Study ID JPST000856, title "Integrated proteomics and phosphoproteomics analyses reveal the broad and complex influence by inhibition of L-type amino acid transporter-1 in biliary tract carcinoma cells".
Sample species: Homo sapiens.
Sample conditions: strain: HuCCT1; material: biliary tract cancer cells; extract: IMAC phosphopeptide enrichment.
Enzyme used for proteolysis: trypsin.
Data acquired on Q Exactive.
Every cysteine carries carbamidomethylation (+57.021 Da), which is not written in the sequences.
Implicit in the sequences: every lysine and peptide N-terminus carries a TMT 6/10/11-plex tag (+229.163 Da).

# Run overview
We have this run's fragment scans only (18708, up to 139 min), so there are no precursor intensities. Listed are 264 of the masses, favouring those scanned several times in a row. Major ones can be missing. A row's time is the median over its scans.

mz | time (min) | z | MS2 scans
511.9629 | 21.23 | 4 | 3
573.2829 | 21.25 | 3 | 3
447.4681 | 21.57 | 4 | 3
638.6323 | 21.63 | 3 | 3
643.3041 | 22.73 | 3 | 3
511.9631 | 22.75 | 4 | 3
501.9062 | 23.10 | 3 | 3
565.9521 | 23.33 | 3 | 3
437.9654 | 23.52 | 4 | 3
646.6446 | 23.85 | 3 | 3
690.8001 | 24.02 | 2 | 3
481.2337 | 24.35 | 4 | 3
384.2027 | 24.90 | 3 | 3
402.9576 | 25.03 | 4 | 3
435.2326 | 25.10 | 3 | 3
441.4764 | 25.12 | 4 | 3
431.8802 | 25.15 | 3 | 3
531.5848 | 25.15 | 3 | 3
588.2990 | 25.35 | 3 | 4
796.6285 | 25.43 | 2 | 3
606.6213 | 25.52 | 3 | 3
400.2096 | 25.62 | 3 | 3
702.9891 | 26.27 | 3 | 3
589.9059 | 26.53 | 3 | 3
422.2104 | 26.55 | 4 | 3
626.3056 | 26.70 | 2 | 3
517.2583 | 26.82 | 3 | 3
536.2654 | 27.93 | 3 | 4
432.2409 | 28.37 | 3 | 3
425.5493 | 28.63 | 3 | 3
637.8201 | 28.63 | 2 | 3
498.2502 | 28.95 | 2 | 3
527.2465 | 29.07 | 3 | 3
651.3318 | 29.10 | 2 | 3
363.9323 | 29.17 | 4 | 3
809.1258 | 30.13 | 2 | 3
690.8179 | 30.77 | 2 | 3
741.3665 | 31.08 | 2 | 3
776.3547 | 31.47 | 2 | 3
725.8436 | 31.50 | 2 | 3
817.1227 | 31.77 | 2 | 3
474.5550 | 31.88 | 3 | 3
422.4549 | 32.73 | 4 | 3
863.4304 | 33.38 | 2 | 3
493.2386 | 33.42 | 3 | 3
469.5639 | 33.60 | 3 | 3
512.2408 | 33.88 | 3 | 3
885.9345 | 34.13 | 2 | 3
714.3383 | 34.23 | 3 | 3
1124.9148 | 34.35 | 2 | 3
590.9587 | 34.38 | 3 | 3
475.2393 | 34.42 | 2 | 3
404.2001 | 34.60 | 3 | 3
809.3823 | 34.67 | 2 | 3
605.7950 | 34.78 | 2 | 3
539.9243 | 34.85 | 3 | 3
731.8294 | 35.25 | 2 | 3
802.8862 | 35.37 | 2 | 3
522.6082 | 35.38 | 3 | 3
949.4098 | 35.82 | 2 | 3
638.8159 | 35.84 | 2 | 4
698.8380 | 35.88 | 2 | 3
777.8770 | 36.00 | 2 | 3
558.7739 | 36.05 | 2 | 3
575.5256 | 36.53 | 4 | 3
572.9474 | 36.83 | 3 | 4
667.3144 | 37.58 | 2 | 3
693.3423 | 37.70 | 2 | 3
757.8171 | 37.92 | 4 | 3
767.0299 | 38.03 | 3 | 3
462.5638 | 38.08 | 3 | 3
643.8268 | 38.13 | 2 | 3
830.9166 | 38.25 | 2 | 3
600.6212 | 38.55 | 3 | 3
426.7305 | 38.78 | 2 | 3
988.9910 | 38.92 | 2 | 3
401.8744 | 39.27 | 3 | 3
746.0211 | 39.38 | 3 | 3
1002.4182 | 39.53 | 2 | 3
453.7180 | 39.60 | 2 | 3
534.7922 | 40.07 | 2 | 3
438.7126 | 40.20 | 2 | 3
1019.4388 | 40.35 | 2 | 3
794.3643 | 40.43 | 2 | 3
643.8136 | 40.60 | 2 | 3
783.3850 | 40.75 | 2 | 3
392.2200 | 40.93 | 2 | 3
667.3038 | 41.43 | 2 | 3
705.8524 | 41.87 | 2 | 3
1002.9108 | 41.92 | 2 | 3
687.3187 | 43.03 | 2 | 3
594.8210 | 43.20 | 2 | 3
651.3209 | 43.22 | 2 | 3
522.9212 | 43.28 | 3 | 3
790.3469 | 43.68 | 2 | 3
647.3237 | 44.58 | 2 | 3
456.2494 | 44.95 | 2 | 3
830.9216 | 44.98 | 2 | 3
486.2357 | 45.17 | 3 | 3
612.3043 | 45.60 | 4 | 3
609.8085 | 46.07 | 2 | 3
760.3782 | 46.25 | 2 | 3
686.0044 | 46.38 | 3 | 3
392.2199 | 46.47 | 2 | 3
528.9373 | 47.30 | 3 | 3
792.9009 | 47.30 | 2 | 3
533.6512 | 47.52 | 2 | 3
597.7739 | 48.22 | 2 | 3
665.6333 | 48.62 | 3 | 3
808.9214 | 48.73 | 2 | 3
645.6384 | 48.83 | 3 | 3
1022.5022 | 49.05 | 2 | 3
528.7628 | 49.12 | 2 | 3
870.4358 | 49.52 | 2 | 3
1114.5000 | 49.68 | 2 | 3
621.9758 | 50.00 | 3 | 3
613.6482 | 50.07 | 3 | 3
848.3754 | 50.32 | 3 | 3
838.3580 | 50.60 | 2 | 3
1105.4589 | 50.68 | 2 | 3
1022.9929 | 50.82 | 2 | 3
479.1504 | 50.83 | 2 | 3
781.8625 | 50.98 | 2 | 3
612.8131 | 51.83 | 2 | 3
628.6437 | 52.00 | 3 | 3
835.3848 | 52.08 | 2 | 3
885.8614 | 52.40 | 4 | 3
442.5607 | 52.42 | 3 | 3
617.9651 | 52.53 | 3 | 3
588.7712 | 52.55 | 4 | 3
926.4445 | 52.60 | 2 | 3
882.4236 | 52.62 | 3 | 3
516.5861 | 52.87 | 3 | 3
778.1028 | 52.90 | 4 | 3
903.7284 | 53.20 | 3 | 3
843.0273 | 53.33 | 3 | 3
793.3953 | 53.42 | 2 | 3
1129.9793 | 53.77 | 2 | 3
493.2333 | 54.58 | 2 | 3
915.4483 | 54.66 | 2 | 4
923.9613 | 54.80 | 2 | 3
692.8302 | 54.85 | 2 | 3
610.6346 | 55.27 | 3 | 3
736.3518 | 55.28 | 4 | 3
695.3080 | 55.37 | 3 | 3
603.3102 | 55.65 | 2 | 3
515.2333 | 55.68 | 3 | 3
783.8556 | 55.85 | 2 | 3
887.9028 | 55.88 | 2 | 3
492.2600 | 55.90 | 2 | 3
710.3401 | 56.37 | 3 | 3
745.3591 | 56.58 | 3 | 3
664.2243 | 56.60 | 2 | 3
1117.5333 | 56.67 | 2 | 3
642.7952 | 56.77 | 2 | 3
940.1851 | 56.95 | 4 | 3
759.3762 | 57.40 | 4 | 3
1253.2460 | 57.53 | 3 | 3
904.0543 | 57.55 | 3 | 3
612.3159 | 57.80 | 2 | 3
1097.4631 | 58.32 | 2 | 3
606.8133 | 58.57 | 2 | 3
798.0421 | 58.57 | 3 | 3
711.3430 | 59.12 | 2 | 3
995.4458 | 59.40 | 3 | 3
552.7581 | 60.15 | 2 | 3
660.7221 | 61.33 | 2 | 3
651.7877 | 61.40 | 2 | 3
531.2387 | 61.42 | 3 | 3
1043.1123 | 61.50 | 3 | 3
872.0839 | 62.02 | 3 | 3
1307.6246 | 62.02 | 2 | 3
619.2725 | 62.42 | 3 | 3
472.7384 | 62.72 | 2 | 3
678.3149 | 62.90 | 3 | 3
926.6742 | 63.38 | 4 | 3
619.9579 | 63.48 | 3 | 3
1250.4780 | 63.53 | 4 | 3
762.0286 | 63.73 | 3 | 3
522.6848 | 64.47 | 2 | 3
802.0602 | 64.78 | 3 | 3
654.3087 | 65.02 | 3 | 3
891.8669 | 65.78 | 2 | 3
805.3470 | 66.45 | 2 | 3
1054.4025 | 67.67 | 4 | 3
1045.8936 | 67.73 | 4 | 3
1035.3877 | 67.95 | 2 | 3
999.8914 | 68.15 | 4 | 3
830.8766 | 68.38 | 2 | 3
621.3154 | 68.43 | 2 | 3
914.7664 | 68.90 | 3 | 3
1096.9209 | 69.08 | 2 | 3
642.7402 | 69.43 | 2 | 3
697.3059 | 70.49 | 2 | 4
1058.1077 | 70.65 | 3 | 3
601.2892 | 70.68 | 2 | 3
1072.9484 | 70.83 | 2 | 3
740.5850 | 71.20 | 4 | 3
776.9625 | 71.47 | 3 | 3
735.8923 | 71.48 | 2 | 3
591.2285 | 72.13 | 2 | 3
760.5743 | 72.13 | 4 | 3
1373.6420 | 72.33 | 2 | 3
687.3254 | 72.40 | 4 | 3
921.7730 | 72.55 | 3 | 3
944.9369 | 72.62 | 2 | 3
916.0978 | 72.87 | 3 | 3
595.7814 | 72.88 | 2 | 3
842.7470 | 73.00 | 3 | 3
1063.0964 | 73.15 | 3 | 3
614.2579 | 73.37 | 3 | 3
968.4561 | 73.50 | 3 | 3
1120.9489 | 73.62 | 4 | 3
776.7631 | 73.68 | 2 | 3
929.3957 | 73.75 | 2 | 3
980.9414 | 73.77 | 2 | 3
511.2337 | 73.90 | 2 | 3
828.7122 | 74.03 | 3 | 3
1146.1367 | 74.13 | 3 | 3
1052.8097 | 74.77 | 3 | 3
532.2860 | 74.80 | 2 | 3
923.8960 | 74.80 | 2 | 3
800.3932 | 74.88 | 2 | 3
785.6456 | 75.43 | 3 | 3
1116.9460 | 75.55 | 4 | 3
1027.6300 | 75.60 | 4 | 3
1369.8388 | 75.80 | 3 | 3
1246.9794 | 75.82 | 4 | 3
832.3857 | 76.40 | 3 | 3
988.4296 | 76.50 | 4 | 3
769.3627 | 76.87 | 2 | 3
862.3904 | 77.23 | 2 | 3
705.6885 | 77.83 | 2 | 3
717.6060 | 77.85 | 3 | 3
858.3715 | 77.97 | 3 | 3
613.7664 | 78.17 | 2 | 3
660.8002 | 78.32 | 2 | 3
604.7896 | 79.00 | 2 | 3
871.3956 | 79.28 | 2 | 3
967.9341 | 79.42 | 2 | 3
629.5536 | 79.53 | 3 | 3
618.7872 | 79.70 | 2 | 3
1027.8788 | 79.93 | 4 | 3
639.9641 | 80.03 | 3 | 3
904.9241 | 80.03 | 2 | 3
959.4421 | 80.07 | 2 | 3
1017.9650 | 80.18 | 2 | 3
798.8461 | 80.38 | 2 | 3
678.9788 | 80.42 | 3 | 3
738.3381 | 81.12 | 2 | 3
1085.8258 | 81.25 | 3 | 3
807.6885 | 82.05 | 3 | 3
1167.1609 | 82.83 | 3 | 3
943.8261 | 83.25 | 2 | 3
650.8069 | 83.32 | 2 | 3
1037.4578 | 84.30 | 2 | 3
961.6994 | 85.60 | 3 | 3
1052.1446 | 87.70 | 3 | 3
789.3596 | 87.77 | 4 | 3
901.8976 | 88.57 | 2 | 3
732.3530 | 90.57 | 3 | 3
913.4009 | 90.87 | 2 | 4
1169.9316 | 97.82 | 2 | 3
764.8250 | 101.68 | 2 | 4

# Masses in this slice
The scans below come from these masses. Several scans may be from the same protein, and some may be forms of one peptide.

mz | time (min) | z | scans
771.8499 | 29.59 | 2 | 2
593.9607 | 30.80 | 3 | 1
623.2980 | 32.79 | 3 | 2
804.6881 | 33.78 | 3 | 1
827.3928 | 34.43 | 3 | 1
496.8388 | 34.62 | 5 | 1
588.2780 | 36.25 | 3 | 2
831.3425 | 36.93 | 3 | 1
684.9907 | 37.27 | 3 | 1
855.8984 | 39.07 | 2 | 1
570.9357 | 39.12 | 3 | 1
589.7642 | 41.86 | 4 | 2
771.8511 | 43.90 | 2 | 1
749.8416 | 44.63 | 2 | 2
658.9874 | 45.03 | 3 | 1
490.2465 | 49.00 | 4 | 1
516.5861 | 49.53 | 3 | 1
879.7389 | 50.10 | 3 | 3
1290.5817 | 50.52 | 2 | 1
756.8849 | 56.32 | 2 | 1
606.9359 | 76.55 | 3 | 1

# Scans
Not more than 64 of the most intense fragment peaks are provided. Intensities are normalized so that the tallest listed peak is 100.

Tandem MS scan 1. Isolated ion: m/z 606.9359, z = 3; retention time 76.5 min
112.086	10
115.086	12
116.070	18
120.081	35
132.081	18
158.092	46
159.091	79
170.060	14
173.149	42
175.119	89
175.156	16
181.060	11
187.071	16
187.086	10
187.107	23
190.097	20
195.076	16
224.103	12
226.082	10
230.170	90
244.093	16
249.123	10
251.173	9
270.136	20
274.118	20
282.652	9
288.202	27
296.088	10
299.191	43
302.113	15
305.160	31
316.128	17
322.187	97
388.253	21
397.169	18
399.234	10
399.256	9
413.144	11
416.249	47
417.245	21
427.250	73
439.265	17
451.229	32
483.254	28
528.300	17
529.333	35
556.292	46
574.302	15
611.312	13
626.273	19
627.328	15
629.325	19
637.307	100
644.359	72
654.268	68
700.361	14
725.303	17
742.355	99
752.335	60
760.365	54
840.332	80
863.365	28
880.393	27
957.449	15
Fragment annotation: 175.119 y(1)+ +R, 322.187 y(2)+ +F, 451.229 y(3)+ +E, 637.307 y(4)+ +W, 752.335 y(5)+ +D, 880.393 y(6)+ +Q, 397.169 b(1)+ +S[Phospho], 654.268 b(3)+ +QE, 725.303 b(4)+ +A, 840.332 b(5)+ +D, 158.092 y(1)-NH3+, 305.160 y(2)-NH3+, 863.365 y(6)-NH3+, 427.250 b(2)-H3PO4+, 556.292 b(3)-H3PO4+, 627.328 b(4)-H3PO4+, 742.355 b(5)-H3PO4+, 626.273 a(3)+, 187.071 AD internal, 244.093 QD internal, 274.118 DW-CO internal, 302.113 DW internal, 316.128 WE internal, 112.086 immonium R-NH3, 120.081 immonium F, 159.091 immonium W, 230.170 cleaved tag
Peptide matches:
1. S[Phospho]QEADVQDWEFR	99%
From: 182 kDa tankyrase-1-binding protein (TNKS1BP1, Q9C0C2)

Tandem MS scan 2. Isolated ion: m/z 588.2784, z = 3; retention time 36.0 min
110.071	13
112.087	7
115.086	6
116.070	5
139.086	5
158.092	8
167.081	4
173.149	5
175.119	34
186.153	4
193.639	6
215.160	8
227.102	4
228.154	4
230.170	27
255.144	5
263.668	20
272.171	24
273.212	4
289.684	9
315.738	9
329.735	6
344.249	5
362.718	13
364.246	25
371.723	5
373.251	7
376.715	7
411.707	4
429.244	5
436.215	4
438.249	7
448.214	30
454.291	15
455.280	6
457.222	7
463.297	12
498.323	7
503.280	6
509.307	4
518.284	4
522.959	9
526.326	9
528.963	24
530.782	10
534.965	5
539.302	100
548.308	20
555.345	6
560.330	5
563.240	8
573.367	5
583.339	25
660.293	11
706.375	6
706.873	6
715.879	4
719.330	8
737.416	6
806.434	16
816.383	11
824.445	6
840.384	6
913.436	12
Fragment annotation: 175.119 y(1)+ +R, 436.215 y(4)+ +SSS, 719.330 y(7)+ +GPE, 816.383 y(8)+ +P, 913.436 y(9)+ +P, 457.222 y(9)++, 193.639 b(1)++ +R, 158.092 y(1)-NH3+, 448.214 y(9)-H2O++, 526.326 b(3)-H3PO4+, 263.668 b(3)-H3PO4++, 376.715 b(5)-H3PO4++, 112.087 immonium R-NH3, 230.170 cleaved tag
Peptide matches:
1. RAS[Phospho]PEPPGPESSSR	99%
From: 182 kDa tankyrase-1-binding protein (TNKS1BP1, Q9C0C2)

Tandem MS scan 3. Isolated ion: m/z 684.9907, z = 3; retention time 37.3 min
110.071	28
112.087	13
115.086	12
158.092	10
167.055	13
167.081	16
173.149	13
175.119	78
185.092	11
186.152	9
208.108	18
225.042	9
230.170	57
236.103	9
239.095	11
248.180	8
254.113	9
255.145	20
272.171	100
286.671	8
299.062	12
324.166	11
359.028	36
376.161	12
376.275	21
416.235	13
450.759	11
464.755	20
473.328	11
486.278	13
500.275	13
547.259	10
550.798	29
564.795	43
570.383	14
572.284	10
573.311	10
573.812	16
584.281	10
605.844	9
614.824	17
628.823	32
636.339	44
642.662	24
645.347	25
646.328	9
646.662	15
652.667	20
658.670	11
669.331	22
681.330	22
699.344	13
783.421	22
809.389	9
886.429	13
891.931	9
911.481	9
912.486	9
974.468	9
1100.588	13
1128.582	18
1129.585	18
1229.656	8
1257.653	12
Fragment annotation: 175.119 y(1)+ +R, 272.171 y(2)+ +P, 416.235 b(2)+ +AD, 286.671 b(3)++ +R, 464.755 b(6)++ +EVQ, 500.275 b(7)++ +A, 1128.582 b(8)+ +E, 564.795 b(8)++, 628.823 b(9)++ +Q, 158.092 y(1)-NH3+, 255.145 y(2)-NH3+, 699.344 y(7)-H3PO4+, 783.421 b(5)-NH3+, 911.481 b(6)-NH3+, 1100.588 a(8)+, 112.087 immonium R-NH3, 230.170 cleaved tag, 912.486 b(6)-NH3+ 13C, 1129.585 b(8)+ 13C
Peptide matches:
1. ADREVQAEQPSSSS[Phospho]PR	70%
2. ADREVQAEQPS[Phospho]SSSPR	10%
3. ADREVQAEQPSS[Phospho]SSPR	10%
4. ADREVQAEQPSSS[Phospho]SPR	5%
Positional isomers that this scan does not fully resolve.
From: RNA-binding motif protein, X-linked 2 (RBMX2, Q9Y388)

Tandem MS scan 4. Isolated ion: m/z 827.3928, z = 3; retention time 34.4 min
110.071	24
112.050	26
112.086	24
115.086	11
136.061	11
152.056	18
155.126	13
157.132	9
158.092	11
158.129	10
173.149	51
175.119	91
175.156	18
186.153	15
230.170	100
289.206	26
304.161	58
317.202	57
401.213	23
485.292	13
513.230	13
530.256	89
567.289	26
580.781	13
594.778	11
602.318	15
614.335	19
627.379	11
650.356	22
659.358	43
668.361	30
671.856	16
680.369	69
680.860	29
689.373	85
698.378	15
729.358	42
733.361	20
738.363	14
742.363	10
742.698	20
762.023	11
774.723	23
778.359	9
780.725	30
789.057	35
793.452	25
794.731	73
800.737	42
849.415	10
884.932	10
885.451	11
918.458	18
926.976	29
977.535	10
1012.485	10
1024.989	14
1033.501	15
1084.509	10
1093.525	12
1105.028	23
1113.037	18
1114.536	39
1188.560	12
Fragment annotation: 175.119 y(1)+ +R, 304.161 y(2)+ +E, 530.256 y(4)+ +PE, 317.202 b(1)+ +S, 485.292 b(3)+ +PA, 614.335 b(4)+ +E, 1188.560 b(8)+, 594.778 b(8)++, 885.451 b(11)++ +HSK, 158.092 y(1)-NH3+, 513.230 y(4)-NH3+, 884.932 y(12)-H3PO4++, 1033.501 y(15)-H3PO4++, 926.976 b(12)-H3PO4++, 289.206 a(1)+, 794.731 p-H3PO4+++, 110.071 immonium H, 112.086 immonium R-NH3, 230.170 cleaved tag
Peptide matches:
1. SPAECREEHSKT[Phospho]PEER	95%
From: 182 kDa tankyrase-1-binding protein (TNKS1BP1, Q9C0C2)

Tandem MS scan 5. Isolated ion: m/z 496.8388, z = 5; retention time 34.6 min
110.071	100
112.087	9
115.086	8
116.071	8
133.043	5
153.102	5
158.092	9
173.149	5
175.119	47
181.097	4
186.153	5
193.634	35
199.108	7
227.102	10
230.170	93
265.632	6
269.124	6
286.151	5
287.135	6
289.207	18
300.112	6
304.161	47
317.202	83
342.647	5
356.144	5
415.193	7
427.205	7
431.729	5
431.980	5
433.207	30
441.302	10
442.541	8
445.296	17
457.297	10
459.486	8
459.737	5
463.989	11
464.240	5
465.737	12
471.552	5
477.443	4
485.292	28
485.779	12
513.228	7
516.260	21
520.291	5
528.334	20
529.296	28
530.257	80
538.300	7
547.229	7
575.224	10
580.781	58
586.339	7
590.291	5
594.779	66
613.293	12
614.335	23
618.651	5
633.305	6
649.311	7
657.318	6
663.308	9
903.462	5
Same neutral mass as scan 4, in a different charge state and at about the same time. The peaks in common include that scan's b(1)+, b(3)+, b(4)+, b(8)++, y(1)+, y(2)+ and y(4)+.
Fragment annotation: 175.119 y(1)+ +R, 304.161 y(2)+ +E, 433.207 y(3)+ +E, 530.257 y(4)+ +P, 265.632 y(4)++, 317.202 b(1)+ +S, 485.292 b(3)+ +PA, 614.335 b(4)+ +E, 465.737 b(6)++ +CR, 594.779 b(8)++ +EE, 663.308 b(9)++ +H, 442.541 b(9)+++, 471.552 b(10)+++ +S, 158.092 y(1)-NH3+, 286.151 y(2)-H2O+, 287.135 y(2)-NH3+, 415.193 y(3)-H2O+, 513.228 y(4)-NH3+, 613.293 y(5)-H3PO4+, 485.779 y(6)-H3PO4++, 529.296 y(7)-H3PO4++, 289.207 a(1)+, 457.297 a(3)+, 586.339 a(4)+, 199.108 PE-CO internal, 227.102 PE internal, 356.144 PEE internal, 445.296 SK internal, 575.224 ECRE internal, 110.071 immonium H, 112.087 immonium R-NH3, 133.043 immonium C(cam), 230.170 cleaved tag
Peptide matches:
1. SPAECREEHSKT[Phospho]PEER	98%
From: 182 kDa tankyrase-1-binding protein (TNKS1BP1, Q9C0C2)

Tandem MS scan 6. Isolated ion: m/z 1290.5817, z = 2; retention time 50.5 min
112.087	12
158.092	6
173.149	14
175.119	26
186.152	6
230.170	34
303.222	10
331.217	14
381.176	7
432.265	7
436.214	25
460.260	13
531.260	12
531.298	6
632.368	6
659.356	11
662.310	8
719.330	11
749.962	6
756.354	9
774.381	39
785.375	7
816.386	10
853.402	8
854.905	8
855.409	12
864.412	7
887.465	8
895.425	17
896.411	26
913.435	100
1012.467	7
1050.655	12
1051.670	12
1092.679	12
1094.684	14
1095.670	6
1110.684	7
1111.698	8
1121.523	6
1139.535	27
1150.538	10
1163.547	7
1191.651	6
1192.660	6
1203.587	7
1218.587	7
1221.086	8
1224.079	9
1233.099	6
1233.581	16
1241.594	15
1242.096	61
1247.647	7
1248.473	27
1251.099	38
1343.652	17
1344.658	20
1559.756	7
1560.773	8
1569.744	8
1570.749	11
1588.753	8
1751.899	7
Relative to scan 2, this peptide measures about 817.34 Da heavier. Recurring here: scan 2's y(1)+, y(4)+, y(7)+, y(8)+ and y(9)+.
Fragment annotation: 175.119 y(1)+ +R, 436.214 y(4)+ +SSS, 662.310 y(6)+ +PE, 719.330 y(7)+ +G, 816.386 y(8)+ +P, 913.435 y(9)+ +P, 1139.535 y(11)+ +PE, 331.217 b(1)+ +T, 460.260 b(2)+ +E, 531.298 b(3)+ +A, 659.356 b(4)+ +Q, 774.381 b(5)+ +D, 887.465 b(6)+ +L, 1203.587 b(8)+ +CR, 158.092 y(1)-NH3+, 895.425 y(9)-H2O+, 896.411 y(9)-NH3+, 1121.523 y(11)-H2O+, 854.905 y(16)-H3PO4++, 1343.652 b(10)-H3PO4+, 1569.744 b(12)-H3PO4+, 785.375 b(12)-H3PO4++, 303.222 a(1)+, 432.265 a(2)+, 1241.594 p-H3PO4++, 381.176 EPPG internal, 112.087 immonium R-NH3, 230.170 cleaved tag, 855.409 y(16)-H3PO4++ 13C, 1344.658 b(10)-H3PO4+ 13C, 1570.749 b(12)-H3PO4+ 13C
Peptide matches:
1. TEAQDLCRAS[Phospho]PEPPGPESSSR	99%
From: 182 kDa tankyrase-1-binding protein (TNKS1BP1, Q9C0C2)

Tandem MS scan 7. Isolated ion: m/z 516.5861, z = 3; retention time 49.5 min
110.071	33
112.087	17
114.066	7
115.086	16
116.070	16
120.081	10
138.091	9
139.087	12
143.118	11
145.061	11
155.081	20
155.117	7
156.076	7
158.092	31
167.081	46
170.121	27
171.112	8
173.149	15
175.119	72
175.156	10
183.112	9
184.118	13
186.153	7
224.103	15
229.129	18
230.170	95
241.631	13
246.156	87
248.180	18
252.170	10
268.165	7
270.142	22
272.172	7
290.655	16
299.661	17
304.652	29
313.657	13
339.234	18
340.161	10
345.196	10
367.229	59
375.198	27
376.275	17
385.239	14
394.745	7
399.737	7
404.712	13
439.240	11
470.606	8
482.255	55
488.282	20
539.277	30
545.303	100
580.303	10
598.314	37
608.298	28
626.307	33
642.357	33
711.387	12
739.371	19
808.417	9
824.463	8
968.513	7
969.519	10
Fragment annotation: 175.119 y(1)+ +R, 246.156 y(2)+ +A, 375.198 y(3)+ +E, 488.282 y(4)+ +L, 545.303 y(5)+ +G, 642.357 y(6)+ +P, 367.229 b(1)+ +H, 184.118 b(1)++, 482.255 b(2)+ +N[Deamidated], 241.631 b(2)++, 539.277 b(3)+ +G, 270.142 b(3)++, 158.092 y(1)-NH3+, 229.129 y(2)-NH3+, 824.463 y(8)-H2O+, 968.513 y(10)-H3PO4+, 608.298 b(4)-H3PO4+, 304.652 b(4)-H3PO4++, 808.417 b(6)-H3PO4+, 404.712 b(6)-H3PO4++, 339.234 a(1)+, 143.118 GL-CO internal, 155.081 PG internal, 171.112 GL internal, 268.165 PGL internal, 110.071 immonium H, 112.087 immonium R-NH3, 230.170 cleaved tag
Peptide matches:
1. HN[Deamidated]GS[Phospho]LSPGLEAR	90%
From: 182 kDa tankyrase-1-binding protein (TNKS1BP1, Q9C0C2)

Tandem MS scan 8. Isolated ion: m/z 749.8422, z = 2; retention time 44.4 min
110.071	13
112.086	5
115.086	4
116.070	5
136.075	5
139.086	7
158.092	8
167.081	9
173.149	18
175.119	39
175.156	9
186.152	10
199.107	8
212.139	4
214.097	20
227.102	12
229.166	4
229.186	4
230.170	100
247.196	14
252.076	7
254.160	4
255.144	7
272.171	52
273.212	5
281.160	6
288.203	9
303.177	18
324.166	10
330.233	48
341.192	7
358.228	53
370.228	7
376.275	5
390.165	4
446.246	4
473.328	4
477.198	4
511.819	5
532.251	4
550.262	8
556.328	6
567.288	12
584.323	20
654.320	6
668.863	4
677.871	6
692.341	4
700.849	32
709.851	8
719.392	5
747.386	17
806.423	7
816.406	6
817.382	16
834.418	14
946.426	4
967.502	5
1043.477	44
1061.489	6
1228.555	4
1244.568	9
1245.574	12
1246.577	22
Fragment annotation: 175.119 y(1)+ +R, 272.171 y(2)+ +P, 358.228 b(1)+ +Q, 584.323 b(3)+ +PE, 747.386 b(4)+ +Y, 834.418 b(5)+ +S, 158.092 y(1)-NH3+, 254.160 y(2)-H2O+, 255.144 y(2)-NH3+, 341.192 y(3)-H3PO4+, 654.320 y(6)-H3PO4+, 946.426 y(8)-H3PO4+, 816.406 b(5)-H2O+, 1043.477 b(7)-NH3+, 330.233 a(1)+, 556.328 a(3)+, 719.392 a(4)+, 806.423 a(5)+, 700.849 p-H3PO4++, 199.107 PE-CO internal, 227.102 PE internal, 390.165 PEY internal, 477.198 PEYS internal, 112.086 immonium R-NH3, 136.075 immonium Y, 230.170 cleaved tag
Peptide matches:
1. QPEYSPES[Phospho]PR	99%
From: Coiled-coil domain-containing protein 86 (CCDC86, Q9H6F5)

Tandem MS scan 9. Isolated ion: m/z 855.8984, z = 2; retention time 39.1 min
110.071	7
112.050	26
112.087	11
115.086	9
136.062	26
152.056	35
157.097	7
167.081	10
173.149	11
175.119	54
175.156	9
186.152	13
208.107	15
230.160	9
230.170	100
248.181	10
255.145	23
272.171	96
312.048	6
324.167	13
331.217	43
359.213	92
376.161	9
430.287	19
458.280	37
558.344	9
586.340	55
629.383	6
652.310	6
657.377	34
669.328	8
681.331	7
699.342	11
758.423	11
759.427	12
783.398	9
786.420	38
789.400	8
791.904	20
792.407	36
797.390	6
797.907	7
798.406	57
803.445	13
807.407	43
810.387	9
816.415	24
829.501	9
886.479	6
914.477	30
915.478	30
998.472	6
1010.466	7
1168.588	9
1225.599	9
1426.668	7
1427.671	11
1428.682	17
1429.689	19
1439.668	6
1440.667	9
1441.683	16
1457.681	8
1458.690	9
Fragment annotation: 175.119 y(1)+ +R, 272.171 y(2)+ +P, 359.213 b(1)+ +E, 458.280 b(2)+ +V, 586.340 b(3)+ +Q, 657.377 b(4)+ +A, 786.420 b(5)+ +E, 914.477 b(6)+ +Q, 255.145 y(2)-NH3+, 699.342 y(7)-H3PO4+, 331.217 a(1)+, 430.287 a(2)+, 558.344 a(3)+, 629.383 a(4)+, 758.423 a(5)+, 886.479 a(6)+, 112.087 immonium R-NH3, 230.170 cleaved tag, 915.478 b(6)+ 13C
Peptide matches:
1. EVQAEQPSSSS[Phospho]PR	70%
2. EVQAEQPS[Phospho]SSSPR	10%
3. EVQAEQPSSS[Phospho]SPR	10%
4. EVQAEQPSS[Phospho]SSPR	5%
Positional isomers that this scan does not fully resolve.
From: RNA-binding motif protein, X-linked 2 (RBMX2, Q9Y388)

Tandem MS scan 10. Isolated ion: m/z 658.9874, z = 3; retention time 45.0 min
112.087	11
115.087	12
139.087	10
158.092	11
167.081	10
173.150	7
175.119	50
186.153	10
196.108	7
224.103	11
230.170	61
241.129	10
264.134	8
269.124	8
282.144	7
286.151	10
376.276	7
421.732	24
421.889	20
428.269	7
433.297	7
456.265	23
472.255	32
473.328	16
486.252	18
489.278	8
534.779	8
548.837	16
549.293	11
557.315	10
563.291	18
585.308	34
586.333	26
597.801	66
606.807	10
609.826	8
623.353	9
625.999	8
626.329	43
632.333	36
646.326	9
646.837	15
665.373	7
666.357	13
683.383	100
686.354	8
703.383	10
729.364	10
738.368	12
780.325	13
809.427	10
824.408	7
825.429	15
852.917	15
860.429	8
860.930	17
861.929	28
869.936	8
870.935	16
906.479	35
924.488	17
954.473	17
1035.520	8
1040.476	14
Fragment annotation: 175.119 y(1)+ +R, 489.278 y(4)+ +SVQ, 586.333 y(5)+ +P, 683.383 y(6)+ +P, 456.265 b(2)+ +PE, 585.308 b(3)+ +E, 686.354 b(4)+ +T, 421.732 b(5)++ +R, 486.252 b(6)++ +E, 534.779 b(7)++ +P, 563.291 b(8)++ +G, 158.092 y(1)-NH3+, 286.151 y(2)-NH3+, 472.255 y(4)-NH3+, 665.373 y(6)-H2O+, 666.357 y(6)-NH3+, 809.427 y(8)-H3PO4+, 906.479 y(9)-H3PO4+, 1035.520 y(10)-H3PO4+, 646.837 y(12)-H3PO4++, 825.429 b(5)-NH3+, 954.473 b(6)-NH3+, 597.801 b(9)-H3PO4++, 646.326 b(10)-H3PO4++, 738.368 b(12)-H3PO4++, 428.269 a(2)+, 557.315 a(3)+, 626.329 p-H3PO4+++, 264.134 PPS-H2O internal, 282.144 PPS internal, 112.087 immonium R-NH3, 230.170 cleaved tag
Peptide matches:
1. PEETREPGS[Phospho]PPSVQR	99%
From: Coiled-coil domain-containing protein 86 (CCDC86, Q9H6F5)

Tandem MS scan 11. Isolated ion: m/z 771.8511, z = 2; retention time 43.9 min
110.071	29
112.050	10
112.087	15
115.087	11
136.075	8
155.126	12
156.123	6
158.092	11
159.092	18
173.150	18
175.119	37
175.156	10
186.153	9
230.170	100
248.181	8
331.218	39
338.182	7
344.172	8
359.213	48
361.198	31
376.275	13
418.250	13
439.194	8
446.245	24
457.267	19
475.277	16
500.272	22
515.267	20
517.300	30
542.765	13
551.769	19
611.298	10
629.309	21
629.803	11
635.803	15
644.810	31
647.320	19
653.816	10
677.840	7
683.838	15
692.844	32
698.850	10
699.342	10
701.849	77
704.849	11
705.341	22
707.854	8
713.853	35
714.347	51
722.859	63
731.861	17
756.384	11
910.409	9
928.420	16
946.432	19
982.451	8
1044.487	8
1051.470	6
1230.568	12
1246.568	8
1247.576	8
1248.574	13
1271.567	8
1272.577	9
Fragment annotation: 175.119 y(1)+ +R, 361.198 y(2)+ +W, 517.300 y(3)+ +R, 359.213 b(1)+ +E, 446.245 b(2)+ +S, 647.320 b(4)+ +SN, 158.092 y(1)-NH3+, 344.172 y(2)-NH3+, 500.272 y(3)-NH3+, 515.267 b(3)-H2O+, 629.309 b(4)-H2O+, 928.420 b(7)-H3PO4+, 542.765 b(8)-H3PO4++, 635.803 b(9)-H3PO4++, 331.218 a(1)+, 418.250 a(2)+, 722.859 p-H3PO4++, 112.087 immonium R-NH3, 159.092 immonium W, 230.170 cleaved tag
Peptide matches:
1. ESSNPS[Phospho]DRWR	99%
From: RNA-binding motif protein, X-linked 2 (RBMX2, Q9Y388)

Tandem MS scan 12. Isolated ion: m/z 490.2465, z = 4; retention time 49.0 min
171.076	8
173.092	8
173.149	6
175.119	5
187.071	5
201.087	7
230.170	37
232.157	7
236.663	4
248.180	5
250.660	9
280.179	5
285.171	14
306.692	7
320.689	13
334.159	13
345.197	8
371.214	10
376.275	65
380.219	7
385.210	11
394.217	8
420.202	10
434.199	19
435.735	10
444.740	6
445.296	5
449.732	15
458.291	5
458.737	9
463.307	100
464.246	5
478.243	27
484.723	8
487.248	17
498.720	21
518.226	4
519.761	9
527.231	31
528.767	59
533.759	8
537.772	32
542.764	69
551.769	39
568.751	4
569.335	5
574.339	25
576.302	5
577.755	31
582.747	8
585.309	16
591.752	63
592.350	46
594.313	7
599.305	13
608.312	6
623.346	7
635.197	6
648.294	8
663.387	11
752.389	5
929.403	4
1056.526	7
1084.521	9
Fragment annotation: 376.275 y(1)+ +K, 463.307 y(2)+ +S, 232.157 y(2)++, 592.350 y(3)+ +E, 663.387 y(4)+ +A, 250.660 b(2)++ +NR, 334.159 b(3)++ +S[Phospho], 434.199 b(5)++ +AE, 498.720 b(6)++ +E, 527.231 b(7)++ +G, 591.752 b(8)++ +E, 648.294 b(9)++ +L, 445.296 y(2)-H2O+, 574.339 y(3)-H2O+, 569.335 b(3)-H3PO4+, 285.171 b(3)-H3PO4++, 320.689 b(4)-H3PO4++, 385.210 b(5)-H3PO4++, 449.732 b(6)-H3PO4++, 478.243 b(7)-H3PO4++, 518.226 b(7)-H2O++, 1084.521 b(8)-H3PO4+, 542.764 b(8)-H3PO4++, 582.747 b(8)-H2O++, 599.305 b(9)-H3PO4++, 173.092 AE-CO internal, 187.071 EG internal, 201.087 AE internal, 230.170 cleaved tag
Peptide matches:
1. NRS[Phospho]AEEGELAESK	99%
From: 182 kDa tankyrase-1-binding protein (TNKS1BP1, Q9C0C2)

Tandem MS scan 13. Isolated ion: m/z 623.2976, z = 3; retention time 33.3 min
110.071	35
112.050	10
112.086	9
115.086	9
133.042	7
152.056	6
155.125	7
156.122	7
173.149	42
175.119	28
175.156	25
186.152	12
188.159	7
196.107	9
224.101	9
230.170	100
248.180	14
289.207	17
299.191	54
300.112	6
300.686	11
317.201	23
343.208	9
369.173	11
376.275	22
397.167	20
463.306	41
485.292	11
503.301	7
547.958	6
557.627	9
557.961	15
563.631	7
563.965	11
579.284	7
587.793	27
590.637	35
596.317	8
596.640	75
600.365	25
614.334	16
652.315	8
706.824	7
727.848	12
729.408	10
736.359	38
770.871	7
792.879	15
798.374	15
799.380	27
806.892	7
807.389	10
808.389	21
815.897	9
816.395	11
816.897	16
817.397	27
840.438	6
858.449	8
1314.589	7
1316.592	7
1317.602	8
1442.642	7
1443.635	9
Fragment annotation: 376.275 y(1)+ +K, 463.306 y(2)+ +S, 600.365 y(3)+ +H, 300.686 y(3)++, 729.408 y(4)+ +E, 858.449 y(5)+ +E, 587.793 y(7)++ +CR, 652.315 y(8)++ +E, 736.359 y(10)++ +PA, 397.167 b(1)+ +S[Phospho], 840.438 y(5)-H2O+, 579.284 y(7)-NH3++, 727.848 y(10)-NH3++, 596.317 b(4)-H3PO4+, 369.173 a(1)+, 590.637 p-H3PO4+++, 110.071 immonium H, 112.086 immonium R-NH3, 133.042 immonium C(cam), 230.170 cleaved tag
Peptide matches:
1. S[Phospho]PAECREEHSK	99%
From: 182 kDa tankyrase-1-binding protein (TNKS1BP1, Q9C0C2)

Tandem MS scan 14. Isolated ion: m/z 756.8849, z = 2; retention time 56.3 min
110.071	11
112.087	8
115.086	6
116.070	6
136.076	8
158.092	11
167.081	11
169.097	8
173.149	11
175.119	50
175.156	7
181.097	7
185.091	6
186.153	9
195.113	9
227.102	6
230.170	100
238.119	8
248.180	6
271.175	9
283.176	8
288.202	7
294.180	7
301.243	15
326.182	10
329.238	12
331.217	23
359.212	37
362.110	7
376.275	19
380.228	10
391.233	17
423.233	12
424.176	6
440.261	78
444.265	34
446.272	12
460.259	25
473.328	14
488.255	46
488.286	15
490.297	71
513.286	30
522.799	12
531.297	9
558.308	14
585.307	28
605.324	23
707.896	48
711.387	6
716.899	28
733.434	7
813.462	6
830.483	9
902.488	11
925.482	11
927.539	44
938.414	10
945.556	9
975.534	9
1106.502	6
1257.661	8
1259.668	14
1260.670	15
Fragment annotation: 175.119 y(1)+ +R, 440.261 y(4)+ +PPA, 359.212 b(1)+ +E, 488.255 b(2)+ +E, 585.307 b(3)+ +P, 158.092 y(1)-NH3+, 326.182 y(3)-NH3+, 423.233 y(4)-NH3+, 733.434 y(7)-H3PO4+, 830.483 y(8)-H3PO4+, 927.539 y(9)-H3PO4+, 975.534 b(7)-H3PO4+, 331.217 a(1)+, 460.259 a(2)+, 707.896 p-H3PO4++, 112.087 immonium R-NH3, 230.170 cleaved tag
Peptide matches:
1. EEPPPLT[Phospho]PPAR	99%
From: 182 kDa tankyrase-1-binding protein (TNKS1BP1, Q9C0C2)

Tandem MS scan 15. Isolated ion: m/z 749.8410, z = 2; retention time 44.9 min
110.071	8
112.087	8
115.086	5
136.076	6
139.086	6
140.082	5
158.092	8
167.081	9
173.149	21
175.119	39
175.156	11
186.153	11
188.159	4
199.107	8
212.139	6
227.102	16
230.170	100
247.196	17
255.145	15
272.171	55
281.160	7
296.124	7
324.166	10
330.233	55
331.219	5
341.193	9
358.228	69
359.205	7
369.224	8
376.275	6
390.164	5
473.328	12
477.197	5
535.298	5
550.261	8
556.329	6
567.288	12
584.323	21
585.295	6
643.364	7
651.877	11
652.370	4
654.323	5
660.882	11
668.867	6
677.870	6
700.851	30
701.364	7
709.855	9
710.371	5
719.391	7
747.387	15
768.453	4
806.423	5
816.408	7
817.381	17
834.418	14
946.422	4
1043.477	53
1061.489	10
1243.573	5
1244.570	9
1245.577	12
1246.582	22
The same precursor as scan 8. Recurring here: that scan's b(1)+, b(3)+, b(4)+, b(5)+, y(1)+ and y(2)+.
Fragment annotation: 175.119 y(1)+ +R, 272.171 y(2)+ +P, 358.228 b(1)+ +Q, 584.323 b(3)+ +PE, 747.387 b(4)+ +Y, 834.418 b(5)+ +S, 158.092 y(1)-NH3+, 255.145 y(2)-NH3+, 341.193 y(3)-H3PO4+, 654.323 y(6)-H3PO4+, 946.422 y(8)-H3PO4+, 816.408 b(5)-H2O+, 1043.477 b(7)-NH3+, 330.233 a(1)+, 556.329 a(3)+, 719.391 a(4)+, 806.423 a(5)+, 700.851 p-H3PO4++, 199.107 PE-CO internal, 227.102 PE internal, 390.164 PEY internal, 477.197 PEYS internal, 112.087 immonium R-NH3, 136.076 immonium Y, 230.170 cleaved tag
Peptide matches:
1. QPEYSPES[Phospho]PR	95%
From: Coiled-coil domain-containing protein 86 (CCDC86, Q9H6F5)

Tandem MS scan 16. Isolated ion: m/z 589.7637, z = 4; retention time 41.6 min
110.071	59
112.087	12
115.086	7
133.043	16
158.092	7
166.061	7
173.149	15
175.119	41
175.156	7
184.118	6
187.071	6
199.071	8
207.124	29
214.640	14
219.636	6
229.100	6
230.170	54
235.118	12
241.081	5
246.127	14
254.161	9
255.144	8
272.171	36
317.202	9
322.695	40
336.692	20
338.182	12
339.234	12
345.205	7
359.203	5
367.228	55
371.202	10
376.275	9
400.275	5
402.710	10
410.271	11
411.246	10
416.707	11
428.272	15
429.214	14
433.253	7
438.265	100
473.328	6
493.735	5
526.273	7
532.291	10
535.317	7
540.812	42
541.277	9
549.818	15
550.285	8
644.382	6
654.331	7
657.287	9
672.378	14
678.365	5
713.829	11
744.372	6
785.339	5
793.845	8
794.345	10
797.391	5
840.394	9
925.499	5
Fragment annotation: 175.119 y(1)+ +R, 272.171 y(2)+ +P, 428.272 y(3)+ +R, 214.640 y(3)++, 429.214 y(7)++, 493.735 y(8)++ +E, 367.228 b(1)+ +H, 184.118 b(1)++, 438.265 b(2)+ +A, 219.636 b(2)++, 535.317 b(3)+ +P, 672.378 b(4)+ +H, 336.692 b(4)++, 416.707 b(5)++ +C, 158.092 y(1)-NH3+, 254.161 y(2)-H2O+, 255.144 y(2)-NH3+, 411.246 y(3)-NH3+, 526.273 y(4)-NH3+, 654.331 y(5)-NH3+, 840.394 y(7)-NH3+, 657.287 y(11)-H3PO4++, 713.829 y(12)-H3PO4++, 793.845 y(13)-H3PO4++, 339.234 a(1)+, 410.271 a(2)+, 644.382 a(4)+, 187.071 EG internal, 207.124 PH-CO internal, 235.118 PH internal, 110.071 immonium H, 112.087 immonium R-NH3, 133.043 immonium C(cam), 230.170 cleaved tag, 794.345 y(13)-H3PO4++ 13C
Peptide matches:
1. HAPHCLS[Phospho]EEEGEQDRPR	99%
From: DnaJ homolog subfamily B member 6 (DNAJB6, O75190)

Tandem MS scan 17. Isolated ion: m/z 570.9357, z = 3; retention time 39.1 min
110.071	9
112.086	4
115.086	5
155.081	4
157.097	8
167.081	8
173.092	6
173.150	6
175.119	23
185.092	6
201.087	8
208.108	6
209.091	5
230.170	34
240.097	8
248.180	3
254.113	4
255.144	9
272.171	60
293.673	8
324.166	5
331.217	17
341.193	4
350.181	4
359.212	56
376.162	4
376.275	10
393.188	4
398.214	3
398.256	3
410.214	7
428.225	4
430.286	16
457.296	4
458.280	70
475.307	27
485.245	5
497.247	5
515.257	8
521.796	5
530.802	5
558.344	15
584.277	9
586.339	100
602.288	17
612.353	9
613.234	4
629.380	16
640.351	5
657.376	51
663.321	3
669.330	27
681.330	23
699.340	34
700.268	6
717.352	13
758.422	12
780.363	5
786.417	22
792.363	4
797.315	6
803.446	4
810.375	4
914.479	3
Fragment annotation: 175.119 y(1)+ +R, 272.171 y(2)+ +P, 613.234 y(5)+ +SSS[Phospho], 700.268 y(6)+ +S, 797.315 y(7)+ +P, 359.212 b(1)+ +E, 458.280 b(2)+ +V, 586.339 b(3)+ +Q, 657.376 b(4)+ +A, 786.417 b(5)+ +E, 914.479 b(6)+ +Q, 255.144 y(2)-NH3+, 341.193 y(3)-H3PO4+, 428.225 y(4)-H3PO4+, 515.257 y(5)-H3PO4+, 602.288 y(6)-H3PO4+, 699.340 y(7)-H3PO4+, 640.351 b(4)-NH3+, 331.217 a(1)+, 430.286 a(2)+, 558.344 a(3)+, 629.380 a(4)+, 758.422 a(5)+, 157.097 PS-CO internal, 167.081 PS-H2O internal, 173.092 AE-CO internal, 185.092 PS internal, 201.087 AE internal, 112.086 immonium R-NH3, 230.170 cleaved tag
Peptide matches:
1. EVQAEQPSSSS[Phospho]PR	98%
From: RNA-binding motif protein, X-linked 2 (RBMX2, Q9Y388)

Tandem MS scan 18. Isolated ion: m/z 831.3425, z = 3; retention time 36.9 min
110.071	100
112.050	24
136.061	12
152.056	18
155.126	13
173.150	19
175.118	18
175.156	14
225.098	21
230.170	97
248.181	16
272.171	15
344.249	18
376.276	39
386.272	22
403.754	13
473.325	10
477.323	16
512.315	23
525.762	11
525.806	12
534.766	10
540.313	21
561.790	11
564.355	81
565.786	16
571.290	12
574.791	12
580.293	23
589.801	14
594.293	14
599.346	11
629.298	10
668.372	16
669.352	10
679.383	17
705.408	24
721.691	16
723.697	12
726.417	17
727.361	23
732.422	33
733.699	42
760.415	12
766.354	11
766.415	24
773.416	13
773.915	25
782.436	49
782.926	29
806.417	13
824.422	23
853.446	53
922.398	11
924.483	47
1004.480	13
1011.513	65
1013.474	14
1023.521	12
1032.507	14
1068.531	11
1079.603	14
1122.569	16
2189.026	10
Fragment annotation: 376.276 y(1)+ +K, 477.323 y(2)+ +T, 564.355 y(3)+ +S, 679.383 y(4)+ +D, 766.415 y(5)+ +S, 853.446 y(6)+ +S, 924.483 y(7)+ +A, 1011.513 y(8)+ +S, 574.791 y(9)++ +H, 386.272 b(1)+ +R, 565.786 y(9)-H2O++, 512.315 b(3)-H3PO4+, 599.346 b(4)-H3PO4+, 110.071 immonium H, 230.170 cleaved tag
Peptide matches:
1. RGS[Phospho]SS[Phospho]SS[Phospho]PEHSASSDSTK	25%
2. RGS[Phospho]SS[Phospho]S[Phospho]SPEHSASSDSTK	20%
3. RGS[Phospho]SSS[Phospho]S[Phospho]PEHSASSDSTK	15%
4. RGSS[Phospho]S[Phospho]SS[Phospho]PEHSASSDSTK	15%
Positional isomers that this scan does not fully resolve.
From: Ubiquitin carboxyl-terminal hydrolase 36 (USP36, Q9P275), if the peptide is right

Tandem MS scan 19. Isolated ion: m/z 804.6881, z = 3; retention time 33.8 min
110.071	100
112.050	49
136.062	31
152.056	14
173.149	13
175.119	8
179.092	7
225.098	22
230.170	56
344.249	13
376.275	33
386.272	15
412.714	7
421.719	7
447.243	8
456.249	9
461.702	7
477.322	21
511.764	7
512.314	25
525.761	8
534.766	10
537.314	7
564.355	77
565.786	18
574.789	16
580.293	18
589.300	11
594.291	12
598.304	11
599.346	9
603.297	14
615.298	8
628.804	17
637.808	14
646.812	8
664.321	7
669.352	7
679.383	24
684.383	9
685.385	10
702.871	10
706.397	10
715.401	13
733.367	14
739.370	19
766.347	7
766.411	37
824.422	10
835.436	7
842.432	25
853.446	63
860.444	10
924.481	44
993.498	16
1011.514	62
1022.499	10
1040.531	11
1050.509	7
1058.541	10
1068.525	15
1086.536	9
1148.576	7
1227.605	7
Fragment annotation: 376.275 y(1)+ +K, 477.322 y(2)+ +T, 564.355 y(3)+ +S, 679.383 y(4)+ +D, 766.411 y(5)+ +S, 853.446 y(6)+ +S, 924.481 y(7)+ +A, 1011.514 y(8)+ +S, 1148.576 y(9)+ +H, 574.789 y(9)++, 386.272 b(1)+ +R, 835.436 y(6)-H2O+, 993.498 y(8)-H2O+, 565.786 y(9)-H2O++, 512.314 b(3)-H3PO4+, 599.346 b(4)-H3PO4+, 766.347 b(5)-H3PO4+, 225.098 HS internal, 110.071 immonium H, 230.170 cleaved tag
Peptide matches:
1. RGS[Phospho]SS[Phospho]SSPEHSASSDSTK	15%
2. RGS[Phospho]SSSSPEHS[Phospho]ASSDSTK	15%
3. RGS[Phospho]SSSS[Phospho]PEHSASSDSTK	10%
4. RGS[Phospho]SSS[Phospho]SPEHSASSDSTK	10%
Positional isomers that this scan does not fully resolve.
From: Ubiquitin carboxyl-terminal hydrolase 36 (USP36, Q9P275), if the peptide is right

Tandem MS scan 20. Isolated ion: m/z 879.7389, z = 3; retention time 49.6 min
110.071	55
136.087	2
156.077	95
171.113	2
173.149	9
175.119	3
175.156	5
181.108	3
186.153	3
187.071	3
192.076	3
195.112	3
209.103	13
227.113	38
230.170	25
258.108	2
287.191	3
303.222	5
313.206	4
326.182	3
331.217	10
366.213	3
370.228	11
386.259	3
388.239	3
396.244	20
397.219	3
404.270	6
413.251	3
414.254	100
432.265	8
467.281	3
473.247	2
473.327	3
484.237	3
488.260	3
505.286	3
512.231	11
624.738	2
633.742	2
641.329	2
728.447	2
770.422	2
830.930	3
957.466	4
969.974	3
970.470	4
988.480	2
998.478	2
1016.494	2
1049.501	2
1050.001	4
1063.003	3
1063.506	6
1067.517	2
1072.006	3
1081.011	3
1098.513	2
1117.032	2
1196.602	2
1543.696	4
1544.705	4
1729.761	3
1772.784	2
Fragment annotation: 156.077 y(1)+ +H, 227.113 y(2)+ +A, 326.182 y(3)+ +V, 397.219 y(4)+ +A, 331.217 b(1)+ +T, 512.231 b(2)+ +T[Phospho], 641.329 b(10)++, 209.103 y(2)-H2O+, 414.254 b(2)-H3PO4+, 1072.006 b(19)-H3PO4++, 303.222 a(1)+, 484.237 a(2)+, 171.113 AV internal, 187.071 GE internal, 195.112 PP internal, 258.108 GEA internal, 505.286 PPPGR internal, 110.071 immonium H, 230.170 cleaved tag
Peptide matches:
1. TT[Phospho]PPPGRPPAPSSEEEDGEAVAH	85%
From: Protein LRATD2 (LRATD2, Q96KN1)

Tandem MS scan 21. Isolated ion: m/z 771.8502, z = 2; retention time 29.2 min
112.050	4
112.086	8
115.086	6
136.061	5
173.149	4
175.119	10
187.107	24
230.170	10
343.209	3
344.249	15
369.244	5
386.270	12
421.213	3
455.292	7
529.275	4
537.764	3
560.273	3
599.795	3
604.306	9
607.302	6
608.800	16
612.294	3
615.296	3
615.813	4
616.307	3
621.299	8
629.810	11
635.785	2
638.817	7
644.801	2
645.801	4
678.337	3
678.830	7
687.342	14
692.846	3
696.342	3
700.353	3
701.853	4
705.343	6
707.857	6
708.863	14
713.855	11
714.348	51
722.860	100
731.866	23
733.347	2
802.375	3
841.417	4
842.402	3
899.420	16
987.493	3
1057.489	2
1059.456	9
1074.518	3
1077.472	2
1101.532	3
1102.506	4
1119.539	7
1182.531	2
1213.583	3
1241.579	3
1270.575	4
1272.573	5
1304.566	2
Fragment annotation: no ion series assigned
Peptide matches: no confident match

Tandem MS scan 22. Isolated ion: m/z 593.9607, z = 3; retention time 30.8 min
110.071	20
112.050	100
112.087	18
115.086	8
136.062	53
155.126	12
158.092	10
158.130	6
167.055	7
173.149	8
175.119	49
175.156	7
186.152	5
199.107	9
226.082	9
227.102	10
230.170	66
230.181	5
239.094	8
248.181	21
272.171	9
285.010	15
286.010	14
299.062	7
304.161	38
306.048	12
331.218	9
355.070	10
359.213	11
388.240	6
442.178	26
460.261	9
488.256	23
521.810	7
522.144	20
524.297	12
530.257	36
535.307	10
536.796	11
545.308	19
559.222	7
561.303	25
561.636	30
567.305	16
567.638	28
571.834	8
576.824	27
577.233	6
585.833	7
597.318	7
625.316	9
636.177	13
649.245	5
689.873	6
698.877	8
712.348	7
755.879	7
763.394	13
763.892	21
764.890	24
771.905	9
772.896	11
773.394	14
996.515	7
Against scan 4, this peptide measures about 700.30 Da lighter. Shared peaks include scan 4's y(1)+, y(2)+ and y(4)+. Moved by the same mass, divided by the ion's charge: scan 4's b(8)+ to 488.256 (b(2)+ here), b(11)++ to 535.307 (b(5)++ here).
Fragment annotation: 175.119 y(1)+ +R, 304.161 y(2)+ +E, 530.257 y(4)+ +PE, 359.213 b(1)+ +E, 488.256 b(2)+ +E, 625.316 b(3)+ +H, 712.348 b(4)+ +S, 535.307 b(5)++ +K, 158.092 y(1)-NH3+, 576.824 b(6)-H3PO4++, 689.873 b(8)-H3PO4++, 331.218 a(1)+, 460.261 a(2)+, 597.318 a(3)+, 561.303 p-H3PO4+++, 110.071 immonium H, 112.087 immonium R-NH3, 230.170 cleaved tag, 561.636 p-H3PO4+++ 13C
Peptide matches:
1. EEHSKT[Phospho]PEER	99%
From: 182 kDa tankyrase-1-binding protein (TNKS1BP1, Q9C0C2)

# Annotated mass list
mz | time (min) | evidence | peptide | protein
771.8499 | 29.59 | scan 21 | unknown | -
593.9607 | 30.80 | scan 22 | EEHSKT[Phospho]PEER | TNKS1BP1
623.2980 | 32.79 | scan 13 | S[Phospho]PAECREEHSK | TNKS1BP1
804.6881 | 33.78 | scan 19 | RGS[Phospho]SS[Phospho]SSPEHSASSDSTK (only a guess) | USP36, if the peptide is right
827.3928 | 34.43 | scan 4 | SPAECREEHSKT[Phospho]PEER | TNKS1BP1
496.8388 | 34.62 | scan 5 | SPAECREEHSKT[Phospho]PEER | TNKS1BP1
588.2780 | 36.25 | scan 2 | RAS[Phospho]PEPPGPESSSR | TNKS1BP1
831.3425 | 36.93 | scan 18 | RGS[Phospho]SS[Phospho]SS[Phospho]PEHSASSDSTK (only a guess) | USP36, if the peptide is right
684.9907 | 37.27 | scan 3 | ADREVQAEQPSSSS[Phospho]PR (site uncertain) | RBMX2
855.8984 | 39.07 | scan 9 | EVQAEQPSSSS[Phospho]PR (site uncertain) | RBMX2
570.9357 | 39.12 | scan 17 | EVQAEQPSSSS[Phospho]PR | RBMX2
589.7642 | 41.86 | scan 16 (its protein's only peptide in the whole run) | HAPHCLS[Phospho]EEEGEQDRPR | DNAJB6 (rests on one peptide)
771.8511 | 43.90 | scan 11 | ESSNPS[Phospho]DRWR | RBMX2
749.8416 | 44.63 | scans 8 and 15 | QPEYSPES[Phospho]PR | CCDC86
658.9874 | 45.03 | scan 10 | PEETREPGS[Phospho]PPSVQR | CCDC86
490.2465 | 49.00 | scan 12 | NRS[Phospho]AEEGELAESK | TNKS1BP1
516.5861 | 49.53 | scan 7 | HN[Deamidated]GS[Phospho]LSPGLEAR | TNKS1BP1
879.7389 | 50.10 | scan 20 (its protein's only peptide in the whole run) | TT[Phospho]PPPGRPPAPSSEEEDGEAVAH | LRATD2 (rests on one peptide)
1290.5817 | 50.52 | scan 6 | TEAQDLCRAS[Phospho]PEPPGPESSSR | TNKS1BP1
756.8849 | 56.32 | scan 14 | EEPPPLT[Phospho]PPAR | TNKS1BP1
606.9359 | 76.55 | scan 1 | S[Phospho]QEADVQDWEFR | TNKS1BP1

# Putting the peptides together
- Scans 1, 2, 4, 5, 6, 7, 12, 13, 14 and 22: 9 peptides of 182 kDa tankyrase-1-binding protein (TNKS1BP1, Q9C0C2). These scans cover residues 125-135, 228-243, 663-683, 836-847, 1380-1391 and 1664-1676 of its 1729 residues.
- Scans 3, 9, 11 and 17: 3 peptides of RNA-binding motif protein, X-linked 2 (RBMX2, Q9Y388). These scans cover residues 175-190 and 312-321 of its 322 residues.
- Scans 8, 10 and 15: 2 peptides of Coiled-coil domain-containing protein 86 (CCDC86, Q9H6F5). These scans cover residues 39-53 and 106-115 of its 360 residues.